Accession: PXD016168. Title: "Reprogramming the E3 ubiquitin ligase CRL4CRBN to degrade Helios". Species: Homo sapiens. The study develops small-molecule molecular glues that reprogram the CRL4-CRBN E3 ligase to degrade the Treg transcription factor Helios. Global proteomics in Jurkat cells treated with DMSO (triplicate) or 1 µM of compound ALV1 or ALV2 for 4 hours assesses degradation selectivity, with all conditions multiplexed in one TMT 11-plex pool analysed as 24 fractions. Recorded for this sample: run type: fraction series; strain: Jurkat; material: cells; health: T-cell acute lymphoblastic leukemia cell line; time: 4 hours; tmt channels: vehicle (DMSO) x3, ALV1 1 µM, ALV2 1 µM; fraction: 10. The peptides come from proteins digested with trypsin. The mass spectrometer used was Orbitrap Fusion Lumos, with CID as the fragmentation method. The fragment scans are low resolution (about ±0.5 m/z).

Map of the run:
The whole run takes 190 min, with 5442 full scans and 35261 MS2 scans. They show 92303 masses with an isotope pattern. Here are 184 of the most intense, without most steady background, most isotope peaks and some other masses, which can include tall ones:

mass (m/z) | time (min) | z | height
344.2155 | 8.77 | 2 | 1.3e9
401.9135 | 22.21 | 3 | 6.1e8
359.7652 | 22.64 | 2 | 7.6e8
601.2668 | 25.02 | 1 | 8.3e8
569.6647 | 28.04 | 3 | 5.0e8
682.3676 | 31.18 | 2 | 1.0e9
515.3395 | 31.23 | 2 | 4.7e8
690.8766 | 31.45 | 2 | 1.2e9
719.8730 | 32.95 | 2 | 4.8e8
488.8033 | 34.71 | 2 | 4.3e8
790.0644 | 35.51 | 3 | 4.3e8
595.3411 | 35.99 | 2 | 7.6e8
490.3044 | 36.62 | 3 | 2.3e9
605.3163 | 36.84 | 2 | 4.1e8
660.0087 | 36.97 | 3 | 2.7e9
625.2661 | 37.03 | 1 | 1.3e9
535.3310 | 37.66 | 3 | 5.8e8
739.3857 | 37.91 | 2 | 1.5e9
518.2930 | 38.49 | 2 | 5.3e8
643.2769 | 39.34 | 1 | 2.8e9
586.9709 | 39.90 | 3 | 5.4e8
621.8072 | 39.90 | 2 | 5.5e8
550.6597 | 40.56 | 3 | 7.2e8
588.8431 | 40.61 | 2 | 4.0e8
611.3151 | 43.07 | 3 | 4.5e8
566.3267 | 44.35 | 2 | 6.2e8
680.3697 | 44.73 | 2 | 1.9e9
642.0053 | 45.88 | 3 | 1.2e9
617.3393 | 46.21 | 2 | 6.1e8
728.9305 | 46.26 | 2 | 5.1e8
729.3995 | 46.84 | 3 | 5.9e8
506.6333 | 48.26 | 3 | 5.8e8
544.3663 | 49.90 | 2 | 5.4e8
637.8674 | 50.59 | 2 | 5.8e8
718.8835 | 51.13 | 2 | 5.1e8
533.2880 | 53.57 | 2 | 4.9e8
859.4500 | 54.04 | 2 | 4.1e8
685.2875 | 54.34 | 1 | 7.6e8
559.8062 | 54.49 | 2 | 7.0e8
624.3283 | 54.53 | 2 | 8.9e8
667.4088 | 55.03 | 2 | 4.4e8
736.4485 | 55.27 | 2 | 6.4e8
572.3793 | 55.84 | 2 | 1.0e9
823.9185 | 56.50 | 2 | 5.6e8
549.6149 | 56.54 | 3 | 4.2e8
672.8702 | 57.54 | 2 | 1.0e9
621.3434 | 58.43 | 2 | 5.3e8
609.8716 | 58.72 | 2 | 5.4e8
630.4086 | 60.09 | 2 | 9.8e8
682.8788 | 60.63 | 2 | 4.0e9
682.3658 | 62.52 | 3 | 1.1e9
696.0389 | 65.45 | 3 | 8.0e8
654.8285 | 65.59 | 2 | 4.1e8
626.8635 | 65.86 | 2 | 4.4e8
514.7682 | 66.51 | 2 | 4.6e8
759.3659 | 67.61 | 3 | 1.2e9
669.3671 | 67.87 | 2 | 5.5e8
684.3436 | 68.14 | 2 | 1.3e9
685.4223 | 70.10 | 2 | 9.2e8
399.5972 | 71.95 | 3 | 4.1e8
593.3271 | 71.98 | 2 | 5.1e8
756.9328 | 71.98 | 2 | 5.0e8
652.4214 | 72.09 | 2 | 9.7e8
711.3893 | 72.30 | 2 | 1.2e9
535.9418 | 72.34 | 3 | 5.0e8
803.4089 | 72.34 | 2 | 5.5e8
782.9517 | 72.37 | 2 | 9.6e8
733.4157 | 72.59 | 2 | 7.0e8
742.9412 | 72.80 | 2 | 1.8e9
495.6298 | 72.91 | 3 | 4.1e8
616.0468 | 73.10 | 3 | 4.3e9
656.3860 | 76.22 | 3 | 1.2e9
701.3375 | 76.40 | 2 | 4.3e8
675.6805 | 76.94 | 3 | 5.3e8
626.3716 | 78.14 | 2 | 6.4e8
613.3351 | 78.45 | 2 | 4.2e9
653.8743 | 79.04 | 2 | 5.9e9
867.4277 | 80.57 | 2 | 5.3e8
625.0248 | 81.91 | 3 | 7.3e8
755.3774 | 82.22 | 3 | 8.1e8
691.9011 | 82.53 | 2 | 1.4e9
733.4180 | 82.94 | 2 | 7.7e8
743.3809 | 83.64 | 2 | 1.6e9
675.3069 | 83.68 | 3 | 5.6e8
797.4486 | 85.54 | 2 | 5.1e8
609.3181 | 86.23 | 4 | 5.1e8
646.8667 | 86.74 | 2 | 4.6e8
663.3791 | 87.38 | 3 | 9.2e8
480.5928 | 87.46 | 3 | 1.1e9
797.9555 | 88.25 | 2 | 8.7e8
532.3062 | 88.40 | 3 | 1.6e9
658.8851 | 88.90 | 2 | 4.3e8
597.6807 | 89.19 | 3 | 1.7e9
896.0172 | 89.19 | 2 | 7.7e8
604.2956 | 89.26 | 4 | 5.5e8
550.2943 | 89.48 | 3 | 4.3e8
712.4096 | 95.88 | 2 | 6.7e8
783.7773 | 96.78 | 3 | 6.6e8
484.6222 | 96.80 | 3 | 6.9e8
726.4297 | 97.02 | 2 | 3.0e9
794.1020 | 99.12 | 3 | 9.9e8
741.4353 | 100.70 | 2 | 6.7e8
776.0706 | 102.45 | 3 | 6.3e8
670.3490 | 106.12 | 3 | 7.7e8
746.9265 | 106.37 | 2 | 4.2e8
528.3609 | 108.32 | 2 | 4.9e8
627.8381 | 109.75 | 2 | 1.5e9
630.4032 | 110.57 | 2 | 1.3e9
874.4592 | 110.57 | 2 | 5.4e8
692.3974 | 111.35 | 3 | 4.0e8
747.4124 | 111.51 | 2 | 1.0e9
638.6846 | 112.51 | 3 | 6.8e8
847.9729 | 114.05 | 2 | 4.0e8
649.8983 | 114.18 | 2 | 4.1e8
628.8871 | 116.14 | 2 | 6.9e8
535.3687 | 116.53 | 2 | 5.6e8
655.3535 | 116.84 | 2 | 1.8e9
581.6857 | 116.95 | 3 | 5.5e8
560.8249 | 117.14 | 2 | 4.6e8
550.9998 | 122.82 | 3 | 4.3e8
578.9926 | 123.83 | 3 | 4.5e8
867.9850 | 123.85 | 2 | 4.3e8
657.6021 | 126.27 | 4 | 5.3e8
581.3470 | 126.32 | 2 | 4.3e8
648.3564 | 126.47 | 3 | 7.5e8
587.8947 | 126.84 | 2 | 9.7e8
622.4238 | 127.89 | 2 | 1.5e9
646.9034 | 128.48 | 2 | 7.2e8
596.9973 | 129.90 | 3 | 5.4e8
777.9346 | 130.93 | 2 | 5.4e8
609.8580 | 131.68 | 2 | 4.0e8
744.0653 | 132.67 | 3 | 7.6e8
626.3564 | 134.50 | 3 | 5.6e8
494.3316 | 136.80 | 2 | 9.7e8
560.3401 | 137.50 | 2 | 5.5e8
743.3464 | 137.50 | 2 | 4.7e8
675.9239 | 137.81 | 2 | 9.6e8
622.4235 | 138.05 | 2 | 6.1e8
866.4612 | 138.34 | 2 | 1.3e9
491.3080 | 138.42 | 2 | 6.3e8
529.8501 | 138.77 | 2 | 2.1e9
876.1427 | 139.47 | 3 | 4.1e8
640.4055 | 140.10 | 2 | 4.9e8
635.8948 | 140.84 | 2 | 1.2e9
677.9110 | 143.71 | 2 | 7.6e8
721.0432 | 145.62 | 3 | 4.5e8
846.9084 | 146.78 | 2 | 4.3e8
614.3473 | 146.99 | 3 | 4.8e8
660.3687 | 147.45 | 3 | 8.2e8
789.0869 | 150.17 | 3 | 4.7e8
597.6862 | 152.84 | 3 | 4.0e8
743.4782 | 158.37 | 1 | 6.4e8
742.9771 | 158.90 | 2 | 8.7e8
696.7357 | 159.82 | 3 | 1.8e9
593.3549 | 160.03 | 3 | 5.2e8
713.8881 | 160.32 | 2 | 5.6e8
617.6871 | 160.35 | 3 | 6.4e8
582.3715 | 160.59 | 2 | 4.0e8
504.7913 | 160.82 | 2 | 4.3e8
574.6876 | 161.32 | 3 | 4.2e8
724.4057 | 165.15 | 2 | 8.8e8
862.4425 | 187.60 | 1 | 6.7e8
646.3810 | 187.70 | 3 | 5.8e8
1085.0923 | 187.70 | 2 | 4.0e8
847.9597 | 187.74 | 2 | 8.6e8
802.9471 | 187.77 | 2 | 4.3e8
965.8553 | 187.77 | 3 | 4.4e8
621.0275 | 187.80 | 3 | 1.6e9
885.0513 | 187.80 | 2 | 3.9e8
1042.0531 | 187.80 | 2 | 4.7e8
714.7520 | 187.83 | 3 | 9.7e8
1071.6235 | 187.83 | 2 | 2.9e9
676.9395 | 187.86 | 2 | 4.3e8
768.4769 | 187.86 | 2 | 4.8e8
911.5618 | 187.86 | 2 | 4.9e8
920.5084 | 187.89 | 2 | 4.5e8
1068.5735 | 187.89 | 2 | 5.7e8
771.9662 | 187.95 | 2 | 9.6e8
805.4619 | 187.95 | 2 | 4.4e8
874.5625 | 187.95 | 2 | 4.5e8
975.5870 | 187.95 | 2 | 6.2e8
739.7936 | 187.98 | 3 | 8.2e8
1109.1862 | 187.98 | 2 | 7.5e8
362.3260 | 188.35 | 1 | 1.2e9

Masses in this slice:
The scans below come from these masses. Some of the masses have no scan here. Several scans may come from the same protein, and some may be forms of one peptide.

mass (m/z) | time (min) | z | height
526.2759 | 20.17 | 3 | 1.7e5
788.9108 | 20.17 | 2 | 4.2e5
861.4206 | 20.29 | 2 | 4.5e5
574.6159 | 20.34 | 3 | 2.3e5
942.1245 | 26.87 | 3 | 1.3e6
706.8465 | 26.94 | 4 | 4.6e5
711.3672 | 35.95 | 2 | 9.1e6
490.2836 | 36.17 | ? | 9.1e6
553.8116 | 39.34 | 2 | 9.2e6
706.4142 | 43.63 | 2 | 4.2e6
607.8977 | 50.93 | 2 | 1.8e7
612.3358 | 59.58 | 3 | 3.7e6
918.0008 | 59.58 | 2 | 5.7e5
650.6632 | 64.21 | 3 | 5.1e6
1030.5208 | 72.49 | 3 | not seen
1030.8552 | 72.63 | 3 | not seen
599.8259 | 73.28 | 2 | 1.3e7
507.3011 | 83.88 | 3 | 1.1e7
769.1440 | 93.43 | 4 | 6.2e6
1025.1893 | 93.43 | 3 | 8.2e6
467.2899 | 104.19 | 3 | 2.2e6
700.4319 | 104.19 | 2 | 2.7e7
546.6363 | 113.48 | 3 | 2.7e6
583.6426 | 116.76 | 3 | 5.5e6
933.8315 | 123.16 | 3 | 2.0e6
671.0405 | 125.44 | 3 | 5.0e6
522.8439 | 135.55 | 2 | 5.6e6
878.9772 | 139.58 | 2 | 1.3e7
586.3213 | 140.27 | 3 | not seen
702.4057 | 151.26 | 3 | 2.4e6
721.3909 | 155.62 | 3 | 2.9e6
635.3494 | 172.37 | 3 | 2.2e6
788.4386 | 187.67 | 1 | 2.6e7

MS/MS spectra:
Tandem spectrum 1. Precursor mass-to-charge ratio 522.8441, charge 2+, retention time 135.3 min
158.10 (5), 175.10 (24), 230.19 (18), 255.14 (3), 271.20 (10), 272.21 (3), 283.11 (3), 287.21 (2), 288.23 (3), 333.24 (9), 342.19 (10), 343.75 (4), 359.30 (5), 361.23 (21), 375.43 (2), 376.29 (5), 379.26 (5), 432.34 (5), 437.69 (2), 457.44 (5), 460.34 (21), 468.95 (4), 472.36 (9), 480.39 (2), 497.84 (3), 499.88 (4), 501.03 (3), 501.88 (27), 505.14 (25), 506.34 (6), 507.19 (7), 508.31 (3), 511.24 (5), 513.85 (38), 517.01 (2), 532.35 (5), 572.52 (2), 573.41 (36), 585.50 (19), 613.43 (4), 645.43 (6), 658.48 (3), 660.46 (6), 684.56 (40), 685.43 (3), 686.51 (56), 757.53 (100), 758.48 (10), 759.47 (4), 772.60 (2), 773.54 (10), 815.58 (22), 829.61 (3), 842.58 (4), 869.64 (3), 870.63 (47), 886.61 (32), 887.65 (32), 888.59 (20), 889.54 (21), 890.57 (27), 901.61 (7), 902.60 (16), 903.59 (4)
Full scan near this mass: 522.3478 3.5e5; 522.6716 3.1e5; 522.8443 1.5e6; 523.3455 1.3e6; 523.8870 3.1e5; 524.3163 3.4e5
Marked peaks:
175.10,y1 +R
288.23,y2 +L
359.30,y3 +A
472.36,y4 +I
585.50,y5 +L
684.56,y6 +V
361.23,b1 +[+229.1629]-M
460.34,b2 +V
573.41,b3 +L
686.51,b4 +I
757.53,b5 +A
870.63,b6 +L
158.10,y1-NH3
271.20,y2-NH3
342.19,y3-NH3
333.24,a1
432.34,a2
658.48,a4
842.58,a6
513.85,precursor-H2O^2
685.43,y6 13C
758.48,b5 13C
First choice: [+229.1629]-MVLIALR
Reliability: confident
From: E3 ubiquitin-protein ligase listerin (LTN1, O94822)

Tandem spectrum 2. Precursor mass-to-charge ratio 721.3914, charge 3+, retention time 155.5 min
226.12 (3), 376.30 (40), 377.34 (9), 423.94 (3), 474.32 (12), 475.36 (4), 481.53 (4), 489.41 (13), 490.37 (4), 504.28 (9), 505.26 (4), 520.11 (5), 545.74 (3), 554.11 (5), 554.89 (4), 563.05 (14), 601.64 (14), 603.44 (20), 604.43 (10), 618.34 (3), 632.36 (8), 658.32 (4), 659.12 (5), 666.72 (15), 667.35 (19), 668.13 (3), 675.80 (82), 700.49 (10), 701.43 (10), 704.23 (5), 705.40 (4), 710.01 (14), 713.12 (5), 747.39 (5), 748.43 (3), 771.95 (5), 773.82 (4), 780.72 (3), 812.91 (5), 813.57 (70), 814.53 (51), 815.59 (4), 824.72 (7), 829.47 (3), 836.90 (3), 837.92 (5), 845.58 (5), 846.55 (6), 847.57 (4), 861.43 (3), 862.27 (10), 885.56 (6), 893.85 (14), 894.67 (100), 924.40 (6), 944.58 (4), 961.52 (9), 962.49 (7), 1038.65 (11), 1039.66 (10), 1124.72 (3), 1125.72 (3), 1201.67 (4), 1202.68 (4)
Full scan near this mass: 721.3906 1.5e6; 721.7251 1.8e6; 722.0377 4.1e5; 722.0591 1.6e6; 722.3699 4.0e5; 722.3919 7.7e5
Marked peaks:
376.30,y1 +K[+229.1629]
489.41,y2 +L
603.44,y3 +N
846.55,y5 +QD
961.52,y6 +D
1124.72,y7 +Y
563.05,y7^2
675.80,y9^2 +PQ
474.32,b2 +[+229.1629]-LM
813.57,b5 +PEL
1038.65,b7 +PQ
1201.67,b8 +Y
601.64,b8^2
893.85,b13^2
701.43,y4-NH3
829.47,y5-NH3
944.58,y6-NH3
700.49,b4 or y4-H2O
377.34,y1 13C
475.36,b2 13C
490.37,y2 13C
604.43,y3 13C
847.57,y5 13C
1125.72,y7 13C
First choice: [+229.1629]-LMPELPQYDQDNLK[+229.1629]
Reliability: confident
From: E3 ubiquitin-protein ligase listerin (LTN1, O94822)

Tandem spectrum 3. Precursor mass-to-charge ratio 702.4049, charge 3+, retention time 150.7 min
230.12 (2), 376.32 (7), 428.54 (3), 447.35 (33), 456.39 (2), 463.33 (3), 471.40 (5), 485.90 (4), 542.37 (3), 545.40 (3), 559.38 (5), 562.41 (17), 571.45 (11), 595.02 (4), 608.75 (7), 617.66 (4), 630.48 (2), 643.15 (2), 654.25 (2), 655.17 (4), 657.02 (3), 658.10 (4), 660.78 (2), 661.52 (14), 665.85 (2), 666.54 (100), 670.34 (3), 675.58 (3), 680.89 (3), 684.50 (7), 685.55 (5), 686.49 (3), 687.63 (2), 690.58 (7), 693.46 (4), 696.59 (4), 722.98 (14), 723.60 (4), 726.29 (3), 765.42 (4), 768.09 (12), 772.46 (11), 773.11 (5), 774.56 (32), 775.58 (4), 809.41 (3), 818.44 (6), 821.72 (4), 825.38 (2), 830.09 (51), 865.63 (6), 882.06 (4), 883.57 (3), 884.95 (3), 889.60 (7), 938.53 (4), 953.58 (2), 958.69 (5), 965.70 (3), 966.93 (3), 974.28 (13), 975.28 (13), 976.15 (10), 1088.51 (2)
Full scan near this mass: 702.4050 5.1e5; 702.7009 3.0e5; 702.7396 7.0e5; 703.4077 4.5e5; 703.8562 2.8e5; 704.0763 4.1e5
Marked peaks:
376.32,y1 +K[+229.1629]
447.35,y2 +A
562.41,y3 +D
661.52,y4 +V
774.56,y5 +I
889.60,y6 +D
768.09,y11^2
882.06,y13^2 +ID
456.39,b2 +[+229.1629]-LI
571.45,b3 +D
666.54,b9^2
722.98,b10^2 +I
772.46,b11^2 +V
830.09,b12^2 +D
865.63,b13^2 +A
545.40,y3-NH3
953.58,b6-NH3
775.58,y5 13C
First choice: [+229.1629]-LIDRENFVDIVDAK[+229.1629]
Reliability: confident
From: Cytochrome c oxidase assembly factor 1 homolog (COA1, Q9GZY4)

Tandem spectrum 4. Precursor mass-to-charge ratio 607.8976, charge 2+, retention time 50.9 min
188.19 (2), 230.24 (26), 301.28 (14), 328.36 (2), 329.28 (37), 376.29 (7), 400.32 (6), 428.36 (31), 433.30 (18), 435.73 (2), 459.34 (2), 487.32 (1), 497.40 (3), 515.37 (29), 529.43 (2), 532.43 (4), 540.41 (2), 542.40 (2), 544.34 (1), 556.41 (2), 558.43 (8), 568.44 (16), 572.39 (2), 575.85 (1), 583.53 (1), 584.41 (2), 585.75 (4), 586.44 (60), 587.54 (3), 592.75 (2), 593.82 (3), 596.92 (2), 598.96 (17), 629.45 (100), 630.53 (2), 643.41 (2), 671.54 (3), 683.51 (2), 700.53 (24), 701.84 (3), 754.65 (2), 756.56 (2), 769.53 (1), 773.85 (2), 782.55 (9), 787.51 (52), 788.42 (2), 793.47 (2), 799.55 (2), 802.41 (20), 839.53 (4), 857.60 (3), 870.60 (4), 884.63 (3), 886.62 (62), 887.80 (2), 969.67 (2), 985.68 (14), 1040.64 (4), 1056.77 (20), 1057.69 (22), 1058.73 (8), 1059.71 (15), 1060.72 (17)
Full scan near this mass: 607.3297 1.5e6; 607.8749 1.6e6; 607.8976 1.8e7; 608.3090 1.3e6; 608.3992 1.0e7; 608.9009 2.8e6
Marked peaks:
376.29,y1 +K[+229.1629]
433.30,y2 +G
532.43,y3 +V
629.45,y4 +P
700.53,y5 +A
787.51,y6 +S
886.62,y7 +V
329.28,b1 +[+229.1629]-V
428.36,b2 +V
515.37,b3 +S
586.44,b4 +A
782.55,b6 +PV
839.53,b7 +G
769.53,y6-H2O
497.40,b3-H2O
568.44,b4-H2O
301.28,a1
400.32,a2
558.43,a4
598.96,precursor-H2O^2
587.54,b4 13C
630.53,y4 13C
788.42,y6 13C
887.80,y7 13C
First choice: [+229.1629]-VVSAPVGK[+229.1629]
Reliability: confident
From: Origin recognition complex subunit 2 (ORC2, Q13416)

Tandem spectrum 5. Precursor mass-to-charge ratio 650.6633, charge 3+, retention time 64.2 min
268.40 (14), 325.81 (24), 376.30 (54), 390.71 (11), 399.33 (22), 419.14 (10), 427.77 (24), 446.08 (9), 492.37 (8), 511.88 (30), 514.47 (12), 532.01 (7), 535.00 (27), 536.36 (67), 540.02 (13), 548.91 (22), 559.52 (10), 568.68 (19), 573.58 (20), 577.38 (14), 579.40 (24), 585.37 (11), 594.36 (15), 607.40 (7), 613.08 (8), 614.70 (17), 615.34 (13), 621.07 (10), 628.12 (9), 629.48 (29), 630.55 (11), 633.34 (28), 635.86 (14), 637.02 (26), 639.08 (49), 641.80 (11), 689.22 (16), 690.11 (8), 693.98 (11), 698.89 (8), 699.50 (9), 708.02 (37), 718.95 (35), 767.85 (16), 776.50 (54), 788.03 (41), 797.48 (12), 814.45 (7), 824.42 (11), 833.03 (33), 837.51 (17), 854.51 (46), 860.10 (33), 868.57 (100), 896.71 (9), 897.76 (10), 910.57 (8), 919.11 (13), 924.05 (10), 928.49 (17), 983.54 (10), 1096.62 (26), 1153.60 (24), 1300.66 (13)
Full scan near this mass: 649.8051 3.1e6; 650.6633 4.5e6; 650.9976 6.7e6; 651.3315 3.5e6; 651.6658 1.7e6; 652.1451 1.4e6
Marked peaks:
376.30,y1 +K[+229.1629]
536.36,y2 +C[+57.0215]
325.81,y3^2 +N
797.48,y4 +F
854.51,y5 +G
427.77,y5^2
511.88,y7^2 +PA
718.95,y10^2 +YHN
776.50,y11^2 +D
833.03,y12^2 +L
868.57,y13^2 +A
579.40,y13^3
919.11,y14^2 +T
613.08,y14^3
399.33,b4
514.47,b5 +D
814.45,b7 +YH
928.49,b8 +N
1096.62,b10 +PA
548.91,b10^2
1153.60,b11 +G
577.38,b11^2
1300.66,b12 +F
708.02,b13^2 +N
788.03,b14^2 +C[+57.0215]
633.34,y3-NH3
837.51,y5-NH3
540.02,b10-H2O^2
698.89,b13-H2O^2
First choice: LTALDYHNPAGFNC[+57.0215]K[+229.1629]
Reliability: confident
From: RNA transcription, translation and transport factor protein (RTRAF, Q9Y224)

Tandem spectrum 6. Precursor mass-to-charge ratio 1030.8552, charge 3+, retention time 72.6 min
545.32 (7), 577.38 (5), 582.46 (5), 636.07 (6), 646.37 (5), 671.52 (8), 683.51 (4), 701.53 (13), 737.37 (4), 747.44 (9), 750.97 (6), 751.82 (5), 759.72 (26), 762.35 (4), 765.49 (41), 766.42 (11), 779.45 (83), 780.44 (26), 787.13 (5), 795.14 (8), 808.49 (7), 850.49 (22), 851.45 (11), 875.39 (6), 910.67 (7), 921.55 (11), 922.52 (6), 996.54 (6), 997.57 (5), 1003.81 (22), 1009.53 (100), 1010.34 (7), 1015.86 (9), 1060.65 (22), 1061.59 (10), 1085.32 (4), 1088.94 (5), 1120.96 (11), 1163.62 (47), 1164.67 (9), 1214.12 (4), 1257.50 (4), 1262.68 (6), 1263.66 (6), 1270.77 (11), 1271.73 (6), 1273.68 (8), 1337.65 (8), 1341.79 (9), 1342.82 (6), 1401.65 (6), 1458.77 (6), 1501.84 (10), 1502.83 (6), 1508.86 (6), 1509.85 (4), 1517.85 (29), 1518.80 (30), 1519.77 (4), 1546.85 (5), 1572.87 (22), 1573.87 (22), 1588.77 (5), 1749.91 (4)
Marked peaks:
545.32,y4
779.45,y6 +PH
850.49,y7 +A
921.55,y8 +A
1164.67,y10 +N[+0.9840]Q
1518.80,y14
759.72,y14^2
1749.91,y16 +C[+57.0215]A
875.39,y16^2
1015.86,y19^2 +PIA
1163.62,y22^2 +PPT
1214.12,y23^2 +T
577.38,b3 +[+229.1629]-M[+15.9949]LS
765.49,b5 +ST
1060.65,b8 +PPT
1270.77,b10 +PI
1341.79,b11 +A
1501.84,b12 +C[+57.0215]
1572.87,b13 +A
1120.96,b20^2
1273.68,b23^2 +APH
1337.65,b24^2 +Q
1458.77,b26^2 +QN
762.35,y6-NH3
750.97,y14-H2O^2
646.37,b4-H2O
747.44,b5-H2O
766.42,b5 13C
780.44,y6 13C
851.45,y7 13C
922.52,y8 13C
1061.59,b8 13C
1271.73,b10 13C
1342.82,b11 13C
1502.83,b12 13C
1519.77,y14 13C
1573.87,b13 13C
First choice: [+229.1629]-M[+15.9949]LSSTPPTPIAC[+57.0215]APSAVN[+0.9840]QAAPHQQNR
Reliability: possible
Next best: [+229.1629]-M[+15.9949]LSSTPPTPIAC[+57.0215]APSAVNQ[+0.9840]AAPHQQNR (possible); [+229.1629]-M[+15.9949]LSSTPPTPIAC[+57.0215]APSAVNQAAPHQQNR as its M+1 isotope (unlikely)
The 1 Da shift has two readings: isotope or deamidation.
From: Nuclear receptor corepressor 1 (NCOR1, O75376)

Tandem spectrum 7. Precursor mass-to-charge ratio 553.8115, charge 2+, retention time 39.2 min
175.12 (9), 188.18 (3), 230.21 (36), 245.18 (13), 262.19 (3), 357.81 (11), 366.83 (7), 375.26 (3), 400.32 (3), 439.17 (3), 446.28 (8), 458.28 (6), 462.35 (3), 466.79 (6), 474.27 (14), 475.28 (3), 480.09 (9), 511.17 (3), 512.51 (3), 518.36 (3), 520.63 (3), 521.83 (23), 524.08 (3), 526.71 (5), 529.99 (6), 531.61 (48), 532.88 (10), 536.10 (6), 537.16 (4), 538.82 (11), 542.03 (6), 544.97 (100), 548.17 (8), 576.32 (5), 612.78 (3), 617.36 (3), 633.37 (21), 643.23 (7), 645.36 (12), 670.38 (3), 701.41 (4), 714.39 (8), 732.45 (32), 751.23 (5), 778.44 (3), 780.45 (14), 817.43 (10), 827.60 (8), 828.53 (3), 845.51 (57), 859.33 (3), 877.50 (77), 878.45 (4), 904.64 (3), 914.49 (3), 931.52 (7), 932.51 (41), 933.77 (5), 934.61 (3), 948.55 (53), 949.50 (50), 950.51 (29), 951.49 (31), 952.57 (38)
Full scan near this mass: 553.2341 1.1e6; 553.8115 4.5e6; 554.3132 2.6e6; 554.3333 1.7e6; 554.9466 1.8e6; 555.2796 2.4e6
Marked peaks:
175.12,y1 +R
262.19,y2 +S
375.26,y3 +I
462.35,y4 +S
576.32,y5 +N
633.37,y6 +G
780.45,y7 +F
474.27,b2 +[+229.1629]-PF
645.36,b4 +GN
732.45,b5 +S
845.51,b6 +I
932.51,b7 +S
245.18,y2-NH3
714.39,b5-H2O
827.60,b6-H2O
914.49,b7-H2O
446.28,a2
617.36,a4
544.97,precursor-H2O^2
475.28,b2 13C
First choice: [+229.1629]-PFGNSISR
Reliability: confident
From: Delta(14)-sterol reductase LBR (LBR, Q14739)

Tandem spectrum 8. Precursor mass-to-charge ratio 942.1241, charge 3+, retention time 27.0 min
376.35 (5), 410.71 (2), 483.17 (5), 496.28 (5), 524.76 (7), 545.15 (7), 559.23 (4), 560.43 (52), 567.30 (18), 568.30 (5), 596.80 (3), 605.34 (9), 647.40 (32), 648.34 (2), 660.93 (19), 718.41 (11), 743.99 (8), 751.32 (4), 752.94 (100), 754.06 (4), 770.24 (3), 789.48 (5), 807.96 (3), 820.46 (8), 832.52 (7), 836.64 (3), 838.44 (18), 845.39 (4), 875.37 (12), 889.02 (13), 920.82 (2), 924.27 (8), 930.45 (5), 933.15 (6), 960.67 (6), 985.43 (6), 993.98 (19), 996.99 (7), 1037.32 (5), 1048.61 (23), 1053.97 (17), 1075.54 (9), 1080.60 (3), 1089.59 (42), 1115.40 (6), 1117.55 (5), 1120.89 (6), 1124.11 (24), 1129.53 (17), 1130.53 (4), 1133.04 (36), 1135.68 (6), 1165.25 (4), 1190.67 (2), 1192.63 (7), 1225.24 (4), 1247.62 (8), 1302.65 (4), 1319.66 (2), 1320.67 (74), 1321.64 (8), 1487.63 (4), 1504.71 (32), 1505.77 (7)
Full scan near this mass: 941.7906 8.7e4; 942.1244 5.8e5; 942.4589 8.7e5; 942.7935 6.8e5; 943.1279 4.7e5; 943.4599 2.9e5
Marked peaks:
560.43,y3 +PSK[+229.1629]
647.40,y4 +S
718.41,y5 +A
832.52,y6 +N
960.67,y7 +Q
1075.54,y8 +D
1190.67,y9 +D
1247.62,y10 +G
1504.71,y12 +PC[+57.0215]
752.94,y12^2
845.39,y14^2 +GQ
889.02,y15^2 +S
993.98,y17^2 +PI
1129.53,y20^2 +PSS
1165.25,y21^2 +A
496.28,b2 +[+229.1629]-HE
567.30,b3 +A
751.32,b5 +PS
838.44,b6 +S
1048.61,b8 +PI
524.76,b8^2
1135.68,b9 +S
1192.63,b10 +G
596.80,b10^2
1320.67,b11 +Q
660.93,b11^2
789.48,b13^2 +PC[+57.0215]
875.37,b15^2 +GD
933.15,b16^2 +D
996.99,b17^2 +Q
1053.97,b18^2 +N
1089.59,b19^2 +A
1133.04,b20^2 +S
1225.24,b22^2 +PS
1487.63,y12-NH3
743.99,y12-H2O^2
807.96,y13-H2O^2
820.46,b6-H2O
1117.55,b9-H2O
1302.65,b11-H2O
1124.11,b20-H2O^2
648.34,y4 13C
1321.64,b11 13C
1505.77,y12 13C
First choice: [+229.1629]-HEAPSSPISGQPC[+57.0215]GDDQNASPSK[+229.1629]
Reliability: confident
From: Nuclear receptor corepressor 1 (NCOR1, O75376)

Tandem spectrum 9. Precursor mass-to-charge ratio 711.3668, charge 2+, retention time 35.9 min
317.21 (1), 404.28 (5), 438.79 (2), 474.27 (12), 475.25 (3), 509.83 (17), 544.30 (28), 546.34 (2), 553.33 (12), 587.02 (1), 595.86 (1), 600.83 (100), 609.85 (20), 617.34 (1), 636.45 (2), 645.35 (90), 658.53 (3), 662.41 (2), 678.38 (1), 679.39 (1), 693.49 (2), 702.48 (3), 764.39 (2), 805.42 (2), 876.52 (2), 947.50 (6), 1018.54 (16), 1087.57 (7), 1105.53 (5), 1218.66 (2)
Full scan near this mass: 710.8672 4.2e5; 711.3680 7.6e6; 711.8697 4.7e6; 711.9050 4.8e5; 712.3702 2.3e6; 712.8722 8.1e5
Marked peaks:
404.28,y4
475.25,y5 +A
658.53,b4
805.42,b5 +M[+15.9949]
876.52,b6 +A
947.50,b7 +A
1018.54,b8 +A
1218.66,b10 +SI
702.48,precursor-H2O^2
First choice: [+229.1629]-SQNVM[+15.9949]AAASIAN
Reliability: probable
From: T-complex protein 1 subunit alpha (TCP1, P17987)

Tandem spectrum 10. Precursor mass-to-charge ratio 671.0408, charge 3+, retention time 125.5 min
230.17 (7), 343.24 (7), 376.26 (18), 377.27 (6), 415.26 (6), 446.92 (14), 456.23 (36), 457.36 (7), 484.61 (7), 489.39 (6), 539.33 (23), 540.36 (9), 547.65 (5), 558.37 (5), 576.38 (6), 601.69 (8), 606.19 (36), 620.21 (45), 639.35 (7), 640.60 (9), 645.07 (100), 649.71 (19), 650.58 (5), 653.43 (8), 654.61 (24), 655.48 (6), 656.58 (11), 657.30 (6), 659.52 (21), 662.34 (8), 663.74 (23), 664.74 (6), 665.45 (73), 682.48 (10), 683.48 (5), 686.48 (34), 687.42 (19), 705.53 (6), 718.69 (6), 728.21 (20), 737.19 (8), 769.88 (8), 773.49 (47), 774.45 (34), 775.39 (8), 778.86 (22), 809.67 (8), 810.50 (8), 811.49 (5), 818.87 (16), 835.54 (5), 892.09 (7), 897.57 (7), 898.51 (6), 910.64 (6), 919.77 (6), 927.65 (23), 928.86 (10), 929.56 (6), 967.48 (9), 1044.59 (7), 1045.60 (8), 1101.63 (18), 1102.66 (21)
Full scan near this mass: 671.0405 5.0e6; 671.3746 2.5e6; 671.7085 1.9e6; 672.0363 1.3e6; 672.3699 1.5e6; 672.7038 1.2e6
Marked peaks:
376.26,y1 +K[+229.1629]
539.33,y2 +Y
686.48,y3 +F
773.49,y4 +S
910.64,y5 +H
967.48,y6 +G
778.86,y11^2
343.24,b1 +[+229.1629]-L
682.48,b4 +IPE
810.50,b5 +Q
897.57,b6 +S
1044.59,b7 +F
1101.63,b8 +G
620.21,b9^2 +H
663.74,b10^2 +S
818.87,b12^2 +FY
656.58,y9-H2O^2
654.61,b10-H2O^2
456.23,b2 or y5^2
769.88,y11-NH3^2 or y11-H2O^2
377.27,y1 13C
540.36,y2 13C
683.48,b4 13C
687.42,y3 13C
811.49,b5 13C
First choice: [+229.1629]-LIPEQSFGHSFYK[+229.1629]
Reliability: confident
From: Neurobeachin (NBEA, Q8NFP9)

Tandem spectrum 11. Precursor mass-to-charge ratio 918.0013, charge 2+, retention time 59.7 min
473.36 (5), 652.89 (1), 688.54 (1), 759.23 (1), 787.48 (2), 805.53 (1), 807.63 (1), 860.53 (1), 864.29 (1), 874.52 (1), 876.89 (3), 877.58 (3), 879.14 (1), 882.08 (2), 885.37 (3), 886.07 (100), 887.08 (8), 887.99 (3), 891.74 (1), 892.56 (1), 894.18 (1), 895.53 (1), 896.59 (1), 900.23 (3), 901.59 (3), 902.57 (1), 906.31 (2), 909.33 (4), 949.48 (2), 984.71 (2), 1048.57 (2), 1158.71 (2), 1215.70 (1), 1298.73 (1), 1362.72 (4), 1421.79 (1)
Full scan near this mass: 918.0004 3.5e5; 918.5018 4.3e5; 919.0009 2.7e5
Marked peaks:
473.36,y2 +PK[+229.1629]
805.53,y5 +QGM[+15.9949]
949.48,y7 +GS
1048.57,y8 +V
1215.70,b10
1362.72,b11 +M[+15.9949]
First choice: [+229.1629]-ALNC[+57.0215]VVGSQGM[+15.9949]PK[+229.1629]
Reliability: confident
From: T-complex protein 1 subunit alpha (TCP1, P17987)

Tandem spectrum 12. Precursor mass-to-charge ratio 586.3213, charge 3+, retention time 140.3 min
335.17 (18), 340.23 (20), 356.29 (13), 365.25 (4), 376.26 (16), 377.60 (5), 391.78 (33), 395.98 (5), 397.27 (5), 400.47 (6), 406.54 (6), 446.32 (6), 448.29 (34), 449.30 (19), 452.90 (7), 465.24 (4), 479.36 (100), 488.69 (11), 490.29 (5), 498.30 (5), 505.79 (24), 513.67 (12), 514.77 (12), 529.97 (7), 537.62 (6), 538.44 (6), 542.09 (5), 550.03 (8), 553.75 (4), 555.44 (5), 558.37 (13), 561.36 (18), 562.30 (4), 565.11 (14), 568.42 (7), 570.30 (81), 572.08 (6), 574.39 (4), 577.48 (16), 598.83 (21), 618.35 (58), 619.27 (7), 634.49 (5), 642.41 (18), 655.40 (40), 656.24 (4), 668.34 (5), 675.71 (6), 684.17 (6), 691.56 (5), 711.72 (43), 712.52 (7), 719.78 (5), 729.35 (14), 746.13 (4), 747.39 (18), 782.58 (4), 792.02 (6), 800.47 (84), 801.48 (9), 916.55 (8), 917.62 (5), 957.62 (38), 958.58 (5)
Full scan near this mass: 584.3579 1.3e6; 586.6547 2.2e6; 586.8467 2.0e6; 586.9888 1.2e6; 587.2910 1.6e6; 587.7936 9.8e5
Marked peaks:
335.17,y2 +C[+57.0215]R
448.29,y3 +I
561.36,y4 +L
618.35,y5 +G
747.39,y6 +E
957.62,y8 +PL
479.36,y8^2
558.37,y10^2 +SA
446.32,b2 +[+229.1629]-ES
642.41,b4 +PV
729.35,b5 +S
800.47,b6 +A
570.30,b9^2 +PLE
655.40,b11^2 +GL
711.72,b12^2 +I
792.02,b13^2 +C[+57.0215]
505.79,b8^2 or y9-H2O^2
598.83,b10^2 or y11-H2O^2
562.30,y4 13C
619.27,y5 13C
801.48,b6 13C
958.58,y8 13C
First choice: [+229.1629]-ESPVSAPLEGLIC[+57.0215]R
Reliability: confident
From: Nuclear receptor corepressor 1 (NCOR1, O75376)

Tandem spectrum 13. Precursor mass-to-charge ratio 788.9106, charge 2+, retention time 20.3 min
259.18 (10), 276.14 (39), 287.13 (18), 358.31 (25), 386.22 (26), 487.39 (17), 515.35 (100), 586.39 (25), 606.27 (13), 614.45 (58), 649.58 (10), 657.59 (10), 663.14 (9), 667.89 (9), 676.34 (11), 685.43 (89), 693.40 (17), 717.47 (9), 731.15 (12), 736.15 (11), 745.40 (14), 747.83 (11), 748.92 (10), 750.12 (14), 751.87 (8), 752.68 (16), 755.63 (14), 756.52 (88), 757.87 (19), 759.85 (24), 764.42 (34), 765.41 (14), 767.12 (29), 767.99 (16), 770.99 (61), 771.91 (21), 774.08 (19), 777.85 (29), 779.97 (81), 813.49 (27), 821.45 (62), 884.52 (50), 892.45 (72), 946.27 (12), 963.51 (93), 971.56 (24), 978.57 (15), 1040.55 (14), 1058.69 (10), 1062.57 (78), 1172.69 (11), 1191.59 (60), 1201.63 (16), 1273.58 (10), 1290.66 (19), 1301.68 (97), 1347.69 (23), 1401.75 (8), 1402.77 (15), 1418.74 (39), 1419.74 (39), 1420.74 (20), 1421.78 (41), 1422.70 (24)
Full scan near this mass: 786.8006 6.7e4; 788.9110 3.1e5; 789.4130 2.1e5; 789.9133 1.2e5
Marked peaks:
276.14,y2 +TR
606.27,y6
693.40,y7 +S
764.42,y8 +A
821.45,y9 +G
892.45,y10 +A
963.51,y11 +A
1062.57,y12 +V
1191.59,y13 +E
1290.66,y14 +V
287.13,b1 +[+229.1629]-G
386.22,b2 +V
515.35,b3 +E
614.45,b4 +V
685.43,b5 +A
756.52,b6 +A
813.49,b7 +G
884.52,b8 +A
971.56,b9 +S
1058.69,b10 +S
1172.69,b12 +GG
1301.68,b13 +E
1402.77,b14 +T
676.34,y7-NH3
1040.55,b10-H2O
358.31,a2
487.39,a3
586.39,a4
259.18,a1 or y2-NH3
779.97,precursor-H2O^2
765.41,y8 13C
First choice: [+229.1629]-GVEVAAGASSGGETR
Reliability: confident
From: Tumor necrosis factor receptor superfamily member 19L (RELT, Q969Z4)

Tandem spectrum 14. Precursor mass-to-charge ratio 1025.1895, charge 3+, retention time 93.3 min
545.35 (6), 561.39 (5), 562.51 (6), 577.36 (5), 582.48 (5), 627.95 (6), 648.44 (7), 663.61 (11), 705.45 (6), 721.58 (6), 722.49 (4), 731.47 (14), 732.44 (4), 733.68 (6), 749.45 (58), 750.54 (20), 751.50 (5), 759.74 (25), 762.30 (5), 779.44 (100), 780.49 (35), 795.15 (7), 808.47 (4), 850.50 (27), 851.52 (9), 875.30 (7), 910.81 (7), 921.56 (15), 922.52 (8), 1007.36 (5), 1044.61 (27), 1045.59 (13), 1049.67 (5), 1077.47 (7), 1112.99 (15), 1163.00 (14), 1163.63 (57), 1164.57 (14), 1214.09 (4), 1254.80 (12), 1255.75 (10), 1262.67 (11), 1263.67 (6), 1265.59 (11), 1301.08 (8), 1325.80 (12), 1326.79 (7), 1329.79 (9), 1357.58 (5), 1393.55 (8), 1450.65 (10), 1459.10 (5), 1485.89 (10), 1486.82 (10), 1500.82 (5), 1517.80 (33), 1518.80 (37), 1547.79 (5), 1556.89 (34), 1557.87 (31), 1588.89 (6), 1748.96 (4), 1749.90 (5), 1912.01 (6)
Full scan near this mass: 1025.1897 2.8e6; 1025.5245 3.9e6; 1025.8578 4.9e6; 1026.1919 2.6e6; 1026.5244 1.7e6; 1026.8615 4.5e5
Marked peaks:
545.35,y4
779.44,y6 +PH
850.50,y7 +A
921.56,y8 +A
1049.67,y9 +Q
1163.63,y10 +N
582.48,y10^2
1262.67,y11 +V
1517.80,y14 +PSA
759.74,y14^2
1588.89,y15 +A
795.15,y15^2
1748.96,y16 +C[+57.0215]
1163.00,y22^2
1301.08,y25^2 +SST
561.39,b3 +[+229.1629]-MLS
648.44,b4 +S
749.45,b5 +T
1044.61,b8 +PPT
1254.80,b10 +PI
627.95,b10^2
1325.80,b11 +A
663.61,b11^2
1485.89,b12 +C[+57.0215]
1556.89,b13 +A
1112.99,b20^2
1265.59,b23^2 +APH
1393.55,b25^2 +QQ
1450.65,b26^2 +N
1500.82,y14-NH3
731.47,b5-H2O
732.44,b5-H2O 13C
750.54,b5 13C
780.49,y6 13C
851.52,y7 13C
922.52,y8 13C
1045.59,b8 13C
1164.57,y10 13C
1255.75,b10 13C
1263.67,y11 13C
1326.79,b11 13C
1486.82,b12 13C
1518.80,y14 13C
1557.87,b13 13C
1749.90,y16 13C
First choice: [+229.1629]-MLSSTPPTPIAC[+57.0215]APSAVNQAAPHQQNR
Reliability: confident
From: Nuclear receptor corepressor 1 (NCOR1, O75376)

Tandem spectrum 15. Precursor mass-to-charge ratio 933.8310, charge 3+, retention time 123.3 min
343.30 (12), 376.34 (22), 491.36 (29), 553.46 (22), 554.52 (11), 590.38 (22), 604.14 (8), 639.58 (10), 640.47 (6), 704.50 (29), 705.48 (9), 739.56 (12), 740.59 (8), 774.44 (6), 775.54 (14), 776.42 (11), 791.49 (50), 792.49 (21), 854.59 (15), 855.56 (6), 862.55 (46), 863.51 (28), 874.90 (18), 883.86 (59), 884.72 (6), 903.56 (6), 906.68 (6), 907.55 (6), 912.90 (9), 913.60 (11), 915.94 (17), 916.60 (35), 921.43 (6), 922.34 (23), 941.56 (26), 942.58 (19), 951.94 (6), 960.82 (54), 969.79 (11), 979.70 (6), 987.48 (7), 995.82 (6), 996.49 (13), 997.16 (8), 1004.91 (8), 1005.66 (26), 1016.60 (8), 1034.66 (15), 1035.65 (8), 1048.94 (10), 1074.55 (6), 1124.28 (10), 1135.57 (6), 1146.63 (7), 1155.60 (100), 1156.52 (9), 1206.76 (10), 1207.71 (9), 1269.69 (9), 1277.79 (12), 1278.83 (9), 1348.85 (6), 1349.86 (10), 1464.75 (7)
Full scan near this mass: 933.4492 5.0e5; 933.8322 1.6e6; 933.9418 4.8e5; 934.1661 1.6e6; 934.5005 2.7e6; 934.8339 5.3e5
Marked peaks:
376.34,y1 +K[+229.1629]
491.36,y2 +D
590.38,y3 +V
704.50,y4 +N
791.49,y5 +S
862.55,y6 +A
1034.66,y8 +TA
1124.28,y21^2
343.30,b1 +[+229.1629]-L
553.46,b3 +PI
739.56,b5 +SV
854.59,b6 +D
941.56,b7 +S
1206.76,b10 +PPA
604.14,b10^2
1277.79,b11 +A
639.58,b11^2
1348.85,b12 +A
883.86,b16^2
969.79,b18^2 +TA
1048.94,b20^2 +AS
774.44,y5-NH3
916.60,y7-NH3
1016.60,y8-H2O
960.82,b18-H2O^2
913.60,a7
705.48,y4 13C
792.49,y5 13C
855.56,b6 13C
863.51,y6 13C
942.58,b7 13C
1035.65,y8 13C
1207.71,b10 13C
1278.83,b11 13C
First choice: [+229.1629]-LPISVDSPPAAADSNTTAASNVDK[+229.1629]
Reliability: confident
From: Girdin (CCDC88A, Q3V6T2)

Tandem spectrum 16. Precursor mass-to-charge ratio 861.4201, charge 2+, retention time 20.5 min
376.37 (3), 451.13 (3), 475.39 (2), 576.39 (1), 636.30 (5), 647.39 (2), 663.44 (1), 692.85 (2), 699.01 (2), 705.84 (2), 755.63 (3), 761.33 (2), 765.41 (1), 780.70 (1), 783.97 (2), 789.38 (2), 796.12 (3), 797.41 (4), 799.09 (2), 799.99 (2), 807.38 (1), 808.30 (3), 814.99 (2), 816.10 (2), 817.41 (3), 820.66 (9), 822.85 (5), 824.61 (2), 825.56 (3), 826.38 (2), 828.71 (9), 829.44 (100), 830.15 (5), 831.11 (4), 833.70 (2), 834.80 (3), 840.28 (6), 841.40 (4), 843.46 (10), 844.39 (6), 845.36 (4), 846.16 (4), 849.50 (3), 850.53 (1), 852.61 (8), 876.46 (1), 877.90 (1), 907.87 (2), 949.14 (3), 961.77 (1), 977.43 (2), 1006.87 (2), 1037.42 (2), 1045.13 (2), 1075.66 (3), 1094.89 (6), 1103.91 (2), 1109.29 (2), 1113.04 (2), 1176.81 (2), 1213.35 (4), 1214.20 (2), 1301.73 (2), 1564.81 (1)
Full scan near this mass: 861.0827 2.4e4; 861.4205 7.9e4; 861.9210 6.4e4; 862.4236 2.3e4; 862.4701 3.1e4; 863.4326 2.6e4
Marked peaks:
376.37,a2
852.61,precursor-H2O^2
First choice: [+229.1629]-SSENNSLNPEVM[+15.9949]R
Reliability: probable
From: Chromodomain Y-like protein (CDYL, Q9Y232)

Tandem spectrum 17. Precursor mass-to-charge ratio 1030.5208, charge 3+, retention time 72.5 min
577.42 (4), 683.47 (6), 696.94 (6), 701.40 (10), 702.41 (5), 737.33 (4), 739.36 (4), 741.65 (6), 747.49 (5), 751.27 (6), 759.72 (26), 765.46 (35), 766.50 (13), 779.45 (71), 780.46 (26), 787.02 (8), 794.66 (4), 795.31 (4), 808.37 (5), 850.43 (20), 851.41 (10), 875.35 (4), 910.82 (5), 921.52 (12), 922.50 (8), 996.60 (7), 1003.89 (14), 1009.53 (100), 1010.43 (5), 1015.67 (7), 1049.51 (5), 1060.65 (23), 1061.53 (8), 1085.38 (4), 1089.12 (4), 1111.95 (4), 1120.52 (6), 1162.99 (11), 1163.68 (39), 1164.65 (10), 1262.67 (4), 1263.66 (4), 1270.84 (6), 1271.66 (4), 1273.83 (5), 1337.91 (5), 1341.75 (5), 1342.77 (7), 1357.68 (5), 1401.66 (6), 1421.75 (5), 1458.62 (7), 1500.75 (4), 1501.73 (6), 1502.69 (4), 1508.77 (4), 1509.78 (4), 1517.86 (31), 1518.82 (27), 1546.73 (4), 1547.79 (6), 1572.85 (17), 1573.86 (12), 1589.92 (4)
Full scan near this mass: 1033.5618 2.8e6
Compared with scan 14, the neutral mass is about 15.99 Da heavier. Shared peaks include scan 14's y7, y8, y9, y10, y11, y14, y14^2 and y22^2. Moved by the same mass: scan 14's b3 to 577.42, b5 to 765.46, b8 to 1060.65, b10 to 1270.84, b11 to 1341.75.
Marked peaks:
779.45,y6
850.43,y7 +A
921.52,y8 +A
1049.51,y9 +Q
1163.68,y10 +N
1262.67,y11 +V
1517.86,y14 +PSA
759.72,y14^2
1015.67,y19^2
1162.99,y22^2 +PPT
577.42,b3 +[+229.1629]-M[+15.9949]LS
765.46,b5 +ST
1060.65,b8 +PPT
1270.84,b10 +PI
1341.75,b11 +A
1501.73,b12 +C[+57.0215]
1572.85,b13 +A
1500.75,y14-NH3
747.49,b5-H2O
766.50,b5 13C
780.46,y6 13C
851.41,y7 13C
922.50,y8 13C
1061.53,b8 13C
1164.65,y10 13C
1271.66,b10 13C
1502.69,b12 13C
1518.82,y14 13C
1573.86,b13 13C
First choice: [+229.1629]-M[+15.9949]LSSTPPTPIAC[+57.0215]APSAVNQAAPHQQNR
Reliability: confident
From: Nuclear receptor corepressor 1 (NCOR1, O75376)

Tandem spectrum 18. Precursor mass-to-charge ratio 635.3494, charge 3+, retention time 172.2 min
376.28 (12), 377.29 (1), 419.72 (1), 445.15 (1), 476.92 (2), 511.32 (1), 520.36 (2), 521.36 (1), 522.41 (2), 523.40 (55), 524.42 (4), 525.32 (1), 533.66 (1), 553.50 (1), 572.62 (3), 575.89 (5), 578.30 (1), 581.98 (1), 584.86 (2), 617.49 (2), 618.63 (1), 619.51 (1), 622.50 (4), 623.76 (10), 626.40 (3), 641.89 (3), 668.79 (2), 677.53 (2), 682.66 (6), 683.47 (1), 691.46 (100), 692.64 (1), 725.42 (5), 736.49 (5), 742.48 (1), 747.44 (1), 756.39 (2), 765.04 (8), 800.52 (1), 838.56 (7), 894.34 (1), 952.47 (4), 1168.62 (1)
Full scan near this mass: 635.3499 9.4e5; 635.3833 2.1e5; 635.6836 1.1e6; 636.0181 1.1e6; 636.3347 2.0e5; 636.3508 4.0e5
Marked peaks:
376.28,y1 +K[+229.1629]
523.40,y2 +F
622.50,y3 +V
736.49,y4 +N
725.42,b5
838.56,b6 +I
520.36,b8^2 +NS
1168.62,b9 +E
584.86,b9^2
641.89,b10^2 +N
691.46,b11^2 +V
765.04,b12^2 +F
575.89,b9-H2O^2
377.29,y1 13C
524.42,y2 13C
First choice: [+229.1629]-SGFGFINSENVFK[+229.1629]
Reliability: confident
From: Replication factor C subunit 2 (RFC2, P35250)

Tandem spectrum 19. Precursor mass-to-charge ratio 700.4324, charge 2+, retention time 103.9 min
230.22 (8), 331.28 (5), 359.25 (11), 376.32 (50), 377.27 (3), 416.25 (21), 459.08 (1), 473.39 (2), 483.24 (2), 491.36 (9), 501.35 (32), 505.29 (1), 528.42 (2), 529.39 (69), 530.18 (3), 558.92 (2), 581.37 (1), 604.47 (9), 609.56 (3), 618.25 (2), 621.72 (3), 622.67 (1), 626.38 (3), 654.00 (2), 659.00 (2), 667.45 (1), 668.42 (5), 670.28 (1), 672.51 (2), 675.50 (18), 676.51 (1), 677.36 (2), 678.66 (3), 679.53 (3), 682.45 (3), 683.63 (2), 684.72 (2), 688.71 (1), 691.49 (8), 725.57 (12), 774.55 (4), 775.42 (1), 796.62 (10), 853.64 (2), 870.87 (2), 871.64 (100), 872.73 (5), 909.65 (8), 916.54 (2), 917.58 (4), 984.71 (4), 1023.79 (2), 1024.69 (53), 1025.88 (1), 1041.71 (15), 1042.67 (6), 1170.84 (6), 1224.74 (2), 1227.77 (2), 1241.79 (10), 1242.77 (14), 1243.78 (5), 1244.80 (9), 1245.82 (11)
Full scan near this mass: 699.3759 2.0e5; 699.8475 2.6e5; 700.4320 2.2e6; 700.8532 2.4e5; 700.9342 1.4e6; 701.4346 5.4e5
Marked peaks:
376.32,y1 +K[+229.1629]
491.36,y2 +D
604.47,y3 +L
675.50,y4 +A
774.55,y5 +V
871.64,y6 +P
984.71,y7 +L
1041.71,y8 +G
359.25,b1 +[+229.1629]-E
416.25,b2 +G
529.39,b3 +L
626.38,b4 +P
725.57,b5 +V
796.62,b6 +A
909.65,b7 +L
1024.69,b8 +D
853.64,y6-H2O
331.28,a1
501.35,a3
691.49,precursor-H2O^2
377.27,y1 13C
676.51,y4 13C
775.42,y5 13C
872.73,y6 13C
1025.88,b8 13C
1042.67,y8 13C
First choice: [+229.1629]-EGLPVALDK[+229.1629]
Reliability: confident
From: RNA transcription, translation and transport factor protein (RTRAF, Q9Y224)

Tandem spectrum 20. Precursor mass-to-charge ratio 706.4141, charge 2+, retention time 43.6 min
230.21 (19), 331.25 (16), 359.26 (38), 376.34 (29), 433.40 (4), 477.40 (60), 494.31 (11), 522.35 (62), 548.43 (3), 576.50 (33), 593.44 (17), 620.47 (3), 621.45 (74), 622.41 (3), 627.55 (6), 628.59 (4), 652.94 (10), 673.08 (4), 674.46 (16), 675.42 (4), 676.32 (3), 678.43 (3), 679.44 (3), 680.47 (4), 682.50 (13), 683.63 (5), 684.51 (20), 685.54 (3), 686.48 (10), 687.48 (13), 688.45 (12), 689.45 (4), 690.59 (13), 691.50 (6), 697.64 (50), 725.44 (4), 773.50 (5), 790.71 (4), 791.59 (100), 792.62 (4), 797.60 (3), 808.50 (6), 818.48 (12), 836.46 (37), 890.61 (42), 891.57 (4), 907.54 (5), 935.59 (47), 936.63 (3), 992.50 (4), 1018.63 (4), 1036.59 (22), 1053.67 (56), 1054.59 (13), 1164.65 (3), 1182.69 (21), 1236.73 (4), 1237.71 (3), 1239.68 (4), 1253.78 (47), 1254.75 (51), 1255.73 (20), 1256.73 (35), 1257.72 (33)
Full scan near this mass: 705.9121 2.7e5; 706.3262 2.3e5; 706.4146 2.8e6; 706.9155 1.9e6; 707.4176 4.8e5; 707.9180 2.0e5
Marked peaks:
376.34,y1 +K[+229.1629]
477.40,y2 +T
576.50,y3 +V
791.59,y5 +SQ
890.61,y6 +V
1053.67,y7 +Y
359.26,b1 +[+229.1629]-E
522.35,b2 +Y
621.45,b3 +V
836.46,b5 +SQ
935.59,b6 +V
1036.59,b7 +T
686.48,y4-H2O
687.48,y4-NH3
773.50,y5-H2O
818.48,b5-H2O
1018.63,b7-H2O
331.25,a1
494.31,a2
593.44,a3
680.47,a4
808.50,a5
907.54,a6
697.64,precursor-H2O^2
622.41,b3 13C
792.62,y5 13C
891.57,y6 13C
936.63,b6 13C
1054.59,y7 13C
First choice: [+229.1629]-EYVSQVTK[+229.1629]
Reliability: confident
From: Ubiquitin carboxyl-terminal hydrolase 38 (USP38, Q8NB14)

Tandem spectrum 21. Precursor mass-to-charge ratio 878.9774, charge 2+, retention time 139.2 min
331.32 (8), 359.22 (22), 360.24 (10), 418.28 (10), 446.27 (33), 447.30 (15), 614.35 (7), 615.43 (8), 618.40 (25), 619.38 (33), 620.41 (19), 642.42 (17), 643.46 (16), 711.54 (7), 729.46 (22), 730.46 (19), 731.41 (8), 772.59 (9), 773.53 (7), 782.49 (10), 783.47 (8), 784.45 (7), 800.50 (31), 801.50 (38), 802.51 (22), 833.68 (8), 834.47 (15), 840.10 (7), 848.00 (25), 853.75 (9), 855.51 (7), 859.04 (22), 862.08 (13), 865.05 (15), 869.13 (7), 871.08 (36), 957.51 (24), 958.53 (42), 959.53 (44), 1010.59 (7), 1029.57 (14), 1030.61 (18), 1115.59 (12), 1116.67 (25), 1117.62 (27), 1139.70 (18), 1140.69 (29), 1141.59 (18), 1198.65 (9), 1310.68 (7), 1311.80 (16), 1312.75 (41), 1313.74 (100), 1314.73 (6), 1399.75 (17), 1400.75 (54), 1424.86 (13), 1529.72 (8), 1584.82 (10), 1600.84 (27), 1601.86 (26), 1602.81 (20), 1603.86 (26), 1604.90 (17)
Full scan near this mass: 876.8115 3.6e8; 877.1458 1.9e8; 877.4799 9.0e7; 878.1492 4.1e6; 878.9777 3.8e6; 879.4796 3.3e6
Same neutral mass as scan 12, at another charge. Recurring here: scan 12's b2, b4, b5, b6, y5 and y8.
Marked peaks:
618.40,y5
957.51,y8 +PLE
1115.59,y10 +SA
1311.80,y12 +PV
359.22,b1 +[+229.1629]-E
446.27,b2 +S
642.42,b4 +PV
729.46,b5 +S
800.50,b6 +A
1139.70,b9 +PLE
711.54,b5-H2O
782.49,b6-H2O
331.32,a1
418.28,a2
614.35,a4
First choice: [+229.1629]-ESPVSAPLEGLIC[+57.0215]R
Reliability: confident
From: Nuclear receptor corepressor 1 (NCOR1, O75376)

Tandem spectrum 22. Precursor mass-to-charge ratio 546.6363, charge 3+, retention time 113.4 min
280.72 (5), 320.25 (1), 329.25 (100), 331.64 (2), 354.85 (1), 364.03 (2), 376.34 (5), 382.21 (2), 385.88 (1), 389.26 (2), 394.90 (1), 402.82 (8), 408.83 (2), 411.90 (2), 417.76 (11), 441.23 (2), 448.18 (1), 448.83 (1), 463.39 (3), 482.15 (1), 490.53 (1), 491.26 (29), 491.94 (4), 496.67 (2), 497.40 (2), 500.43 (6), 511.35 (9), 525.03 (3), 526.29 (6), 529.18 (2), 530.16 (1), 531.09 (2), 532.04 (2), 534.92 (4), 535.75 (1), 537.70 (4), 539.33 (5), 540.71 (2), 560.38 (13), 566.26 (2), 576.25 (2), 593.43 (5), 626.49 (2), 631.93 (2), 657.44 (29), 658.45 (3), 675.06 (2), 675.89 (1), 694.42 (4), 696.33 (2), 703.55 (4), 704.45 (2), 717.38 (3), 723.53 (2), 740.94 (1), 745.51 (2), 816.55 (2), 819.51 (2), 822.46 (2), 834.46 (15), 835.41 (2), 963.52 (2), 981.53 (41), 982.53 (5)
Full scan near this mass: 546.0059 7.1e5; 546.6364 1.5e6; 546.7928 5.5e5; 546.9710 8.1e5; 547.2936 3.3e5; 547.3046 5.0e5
Marked peaks:
376.34,y1 +K[+229.1629]
463.39,y2 +S
560.38,y3 +P
280.72,y3^2
657.44,y4 +P
329.25,y4^2
402.82,y5^2 +F
834.46,b6
417.76,b6^2
981.53,b7 +F
491.26,b7^2
408.83,b6-H2O^2
658.45,y4 13C
835.41,b6 13C
982.53,b7 13C
First choice: [+229.1629]-DAFEAAFPPSK[+229.1629]
Reliability: confident
From: E3 ubiquitin-protein ligase listerin (LTN1, O94822)

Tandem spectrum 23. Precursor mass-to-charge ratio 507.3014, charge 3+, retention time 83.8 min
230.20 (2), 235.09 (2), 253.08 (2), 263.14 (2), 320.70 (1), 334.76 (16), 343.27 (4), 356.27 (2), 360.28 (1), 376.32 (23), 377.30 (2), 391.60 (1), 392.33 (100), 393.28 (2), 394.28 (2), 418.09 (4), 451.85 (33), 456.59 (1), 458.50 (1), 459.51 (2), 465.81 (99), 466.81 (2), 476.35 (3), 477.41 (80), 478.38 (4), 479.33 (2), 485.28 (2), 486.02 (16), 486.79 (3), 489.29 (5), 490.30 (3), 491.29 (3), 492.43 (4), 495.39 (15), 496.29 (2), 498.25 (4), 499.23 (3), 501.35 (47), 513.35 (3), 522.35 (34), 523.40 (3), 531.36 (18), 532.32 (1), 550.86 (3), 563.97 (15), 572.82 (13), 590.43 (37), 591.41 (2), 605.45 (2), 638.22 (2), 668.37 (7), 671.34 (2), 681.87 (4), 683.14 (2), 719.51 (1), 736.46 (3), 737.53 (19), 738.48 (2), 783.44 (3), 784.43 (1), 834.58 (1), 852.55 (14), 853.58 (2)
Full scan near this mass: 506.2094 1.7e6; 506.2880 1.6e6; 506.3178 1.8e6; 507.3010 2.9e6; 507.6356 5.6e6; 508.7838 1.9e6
Marked peaks:
376.32,y1 +K[+229.1629]
477.41,y2 +T
590.43,y3 +L
737.53,y4 +F
852.55,y5 +D
495.39,y6^2 +H
531.36,b3 +[+229.1629]-TSI
668.37,b4 +H
334.76,b4^2
783.44,b5 +D
392.33,b5^2
465.81,b6^2 +F
522.35,b7^2 +L
572.82,b8^2 +T
563.97,b8-H2O^2
501.35,precursor-H2O^3
377.30,y1 13C
478.38,y2 13C
532.32,b3 13C
591.41,y3 13C
738.48,y4 13C
784.43,b5 13C
853.58,y5 13C
First choice: [+229.1629]-TSIHDFLTK[+229.1629]
Reliability: confident
From: Girdin (CCDC88A, Q3V6T2)

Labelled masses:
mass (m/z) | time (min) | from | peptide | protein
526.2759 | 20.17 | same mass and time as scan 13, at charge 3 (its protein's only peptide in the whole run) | [+229.1629]-GVEVAAGASSGGETR | RELT (rests on one peptide)
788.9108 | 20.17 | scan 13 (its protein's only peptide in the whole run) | [+229.1629]-GVEVAAGASSGGETR | RELT (rests on one peptide)
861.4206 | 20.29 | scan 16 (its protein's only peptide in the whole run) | [+229.1629]-SSENNSLNPEVM[+15.9949]R | CDYL (rests on one peptide)
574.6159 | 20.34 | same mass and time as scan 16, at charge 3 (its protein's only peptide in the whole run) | [+229.1629]-SSENNSLNPEVM[+15.9949]R | CDYL (rests on one peptide)
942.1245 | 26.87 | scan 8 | [+229.1629]-HEAPSSPISGQPC[+57.0215]GDDQNASPSK[+229.1629] | NCOR1
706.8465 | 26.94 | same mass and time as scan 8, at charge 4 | [+229.1629]-HEAPSSPISGQPC[+57.0215]GDDQNASPSK[+229.1629] | NCOR1
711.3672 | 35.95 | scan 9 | [+229.1629]-SQNVM[+15.9949]AAASIAN | TCP1
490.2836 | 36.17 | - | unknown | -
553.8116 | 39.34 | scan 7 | [+229.1629]-PFGNSISR | LBR
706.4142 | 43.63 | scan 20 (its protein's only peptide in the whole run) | [+229.1629]-EYVSQVTK[+229.1629] | USP38 (rests on one peptide)
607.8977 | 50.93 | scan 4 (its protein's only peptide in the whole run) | [+229.1629]-VVSAPVGK[+229.1629] | ORC2 (rests on one peptide)
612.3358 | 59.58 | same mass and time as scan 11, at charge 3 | [+229.1629]-ALNC[+57.0215]VVGSQGM[+15.9949]PK[+229.1629] | TCP1
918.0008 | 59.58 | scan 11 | [+229.1629]-ALNC[+57.0215]VVGSQGM[+15.9949]PK[+229.1629] | TCP1
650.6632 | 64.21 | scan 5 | LTALDYHNPAGFNC[+57.0215]K[+229.1629] | RTRAF
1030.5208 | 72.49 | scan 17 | [+229.1629]-M[+15.9949]LSSTPPTPIAC[+57.0215]APSAVNQAAPHQQNR | NCOR1
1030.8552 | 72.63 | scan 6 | [+229.1629]-M[+15.9949]LSSTPPTPIAC[+57.0215]APSAVN[+0.9840]QAAPHQQNR (uncertain) | NCOR1
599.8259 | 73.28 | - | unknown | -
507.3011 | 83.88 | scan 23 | [+229.1629]-TSIHDFLTK[+229.1629] | CCDC88A
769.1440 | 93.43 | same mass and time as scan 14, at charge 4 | [+229.1629]-MLSSTPPTPIAC[+57.0215]APSAVNQAAPHQQNR | NCOR1
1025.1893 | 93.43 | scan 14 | [+229.1629]-MLSSTPPTPIAC[+57.0215]APSAVNQAAPHQQNR | NCOR1
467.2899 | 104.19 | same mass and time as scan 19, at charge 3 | [+229.1629]-EGLPVALDK[+229.1629] | RTRAF
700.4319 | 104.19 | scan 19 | [+229.1629]-EGLPVALDK[+229.1629] | RTRAF
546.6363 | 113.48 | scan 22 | [+229.1629]-DAFEAAFPPSK[+229.1629] | LTN1
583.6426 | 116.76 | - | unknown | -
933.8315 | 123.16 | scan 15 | [+229.1629]-LPISVDSPPAAADSNTTAASNVDK[+229.1629] | CCDC88A
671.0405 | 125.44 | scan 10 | [+229.1629]-LIPEQSFGHSFYK[+229.1629] | NBEA
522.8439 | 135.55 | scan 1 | [+229.1629]-MVLIALR | LTN1
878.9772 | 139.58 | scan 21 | [+229.1629]-ESPVSAPLEGLIC[+57.0215]R | NCOR1
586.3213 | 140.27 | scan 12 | [+229.1629]-ESPVSAPLEGLIC[+57.0215]R | NCOR1
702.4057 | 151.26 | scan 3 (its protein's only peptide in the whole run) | [+229.1629]-LIDRENFVDIVDAK[+229.1629] | COA1 (rests on one peptide)
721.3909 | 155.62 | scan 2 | [+229.1629]-LMPELPQYDQDNLK[+229.1629] | LTN1
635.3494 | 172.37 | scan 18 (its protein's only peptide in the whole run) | [+229.1629]-SGFGFINSENVFK[+229.1629] | RFC2 (rests on one peptide)
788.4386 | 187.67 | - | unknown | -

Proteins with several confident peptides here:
- Scans 1, 2 and 22: 3 peptides of E3 ubiquitin-protein ligase listerin (LTN1, O94822). These scans cover residues 168-178, 1007-1013 and 1408-1421 of its 1766 residues.
- Scans 5 and 19: 2 peptides of RNA transcription, translation and transport factor protein (RTRAF, Q9Y224). These scans cover residues 6-20 and 177-185 of its 244 residues.
- Scans 6, 8, 12, 14, 17 and 21: 3 peptides of Nuclear receptor corepressor 1 (NCOR1, O75376). These scans cover residues 153-175, 1262-1275 and 2392-2418 of its 2440 residues.
- Scans 9 and 11: 2 peptides of T-complex protein 1 subunit alpha (TCP1, P17987). These scans cover residues 19-30 and 215-227 of its 556 residues.
- Scans 15 and 23: 2 peptides of Girdin (CCDC88A, Q3V6T2). These scans cover residues 1819-1827 and 1831-1854 of its 1871 residues.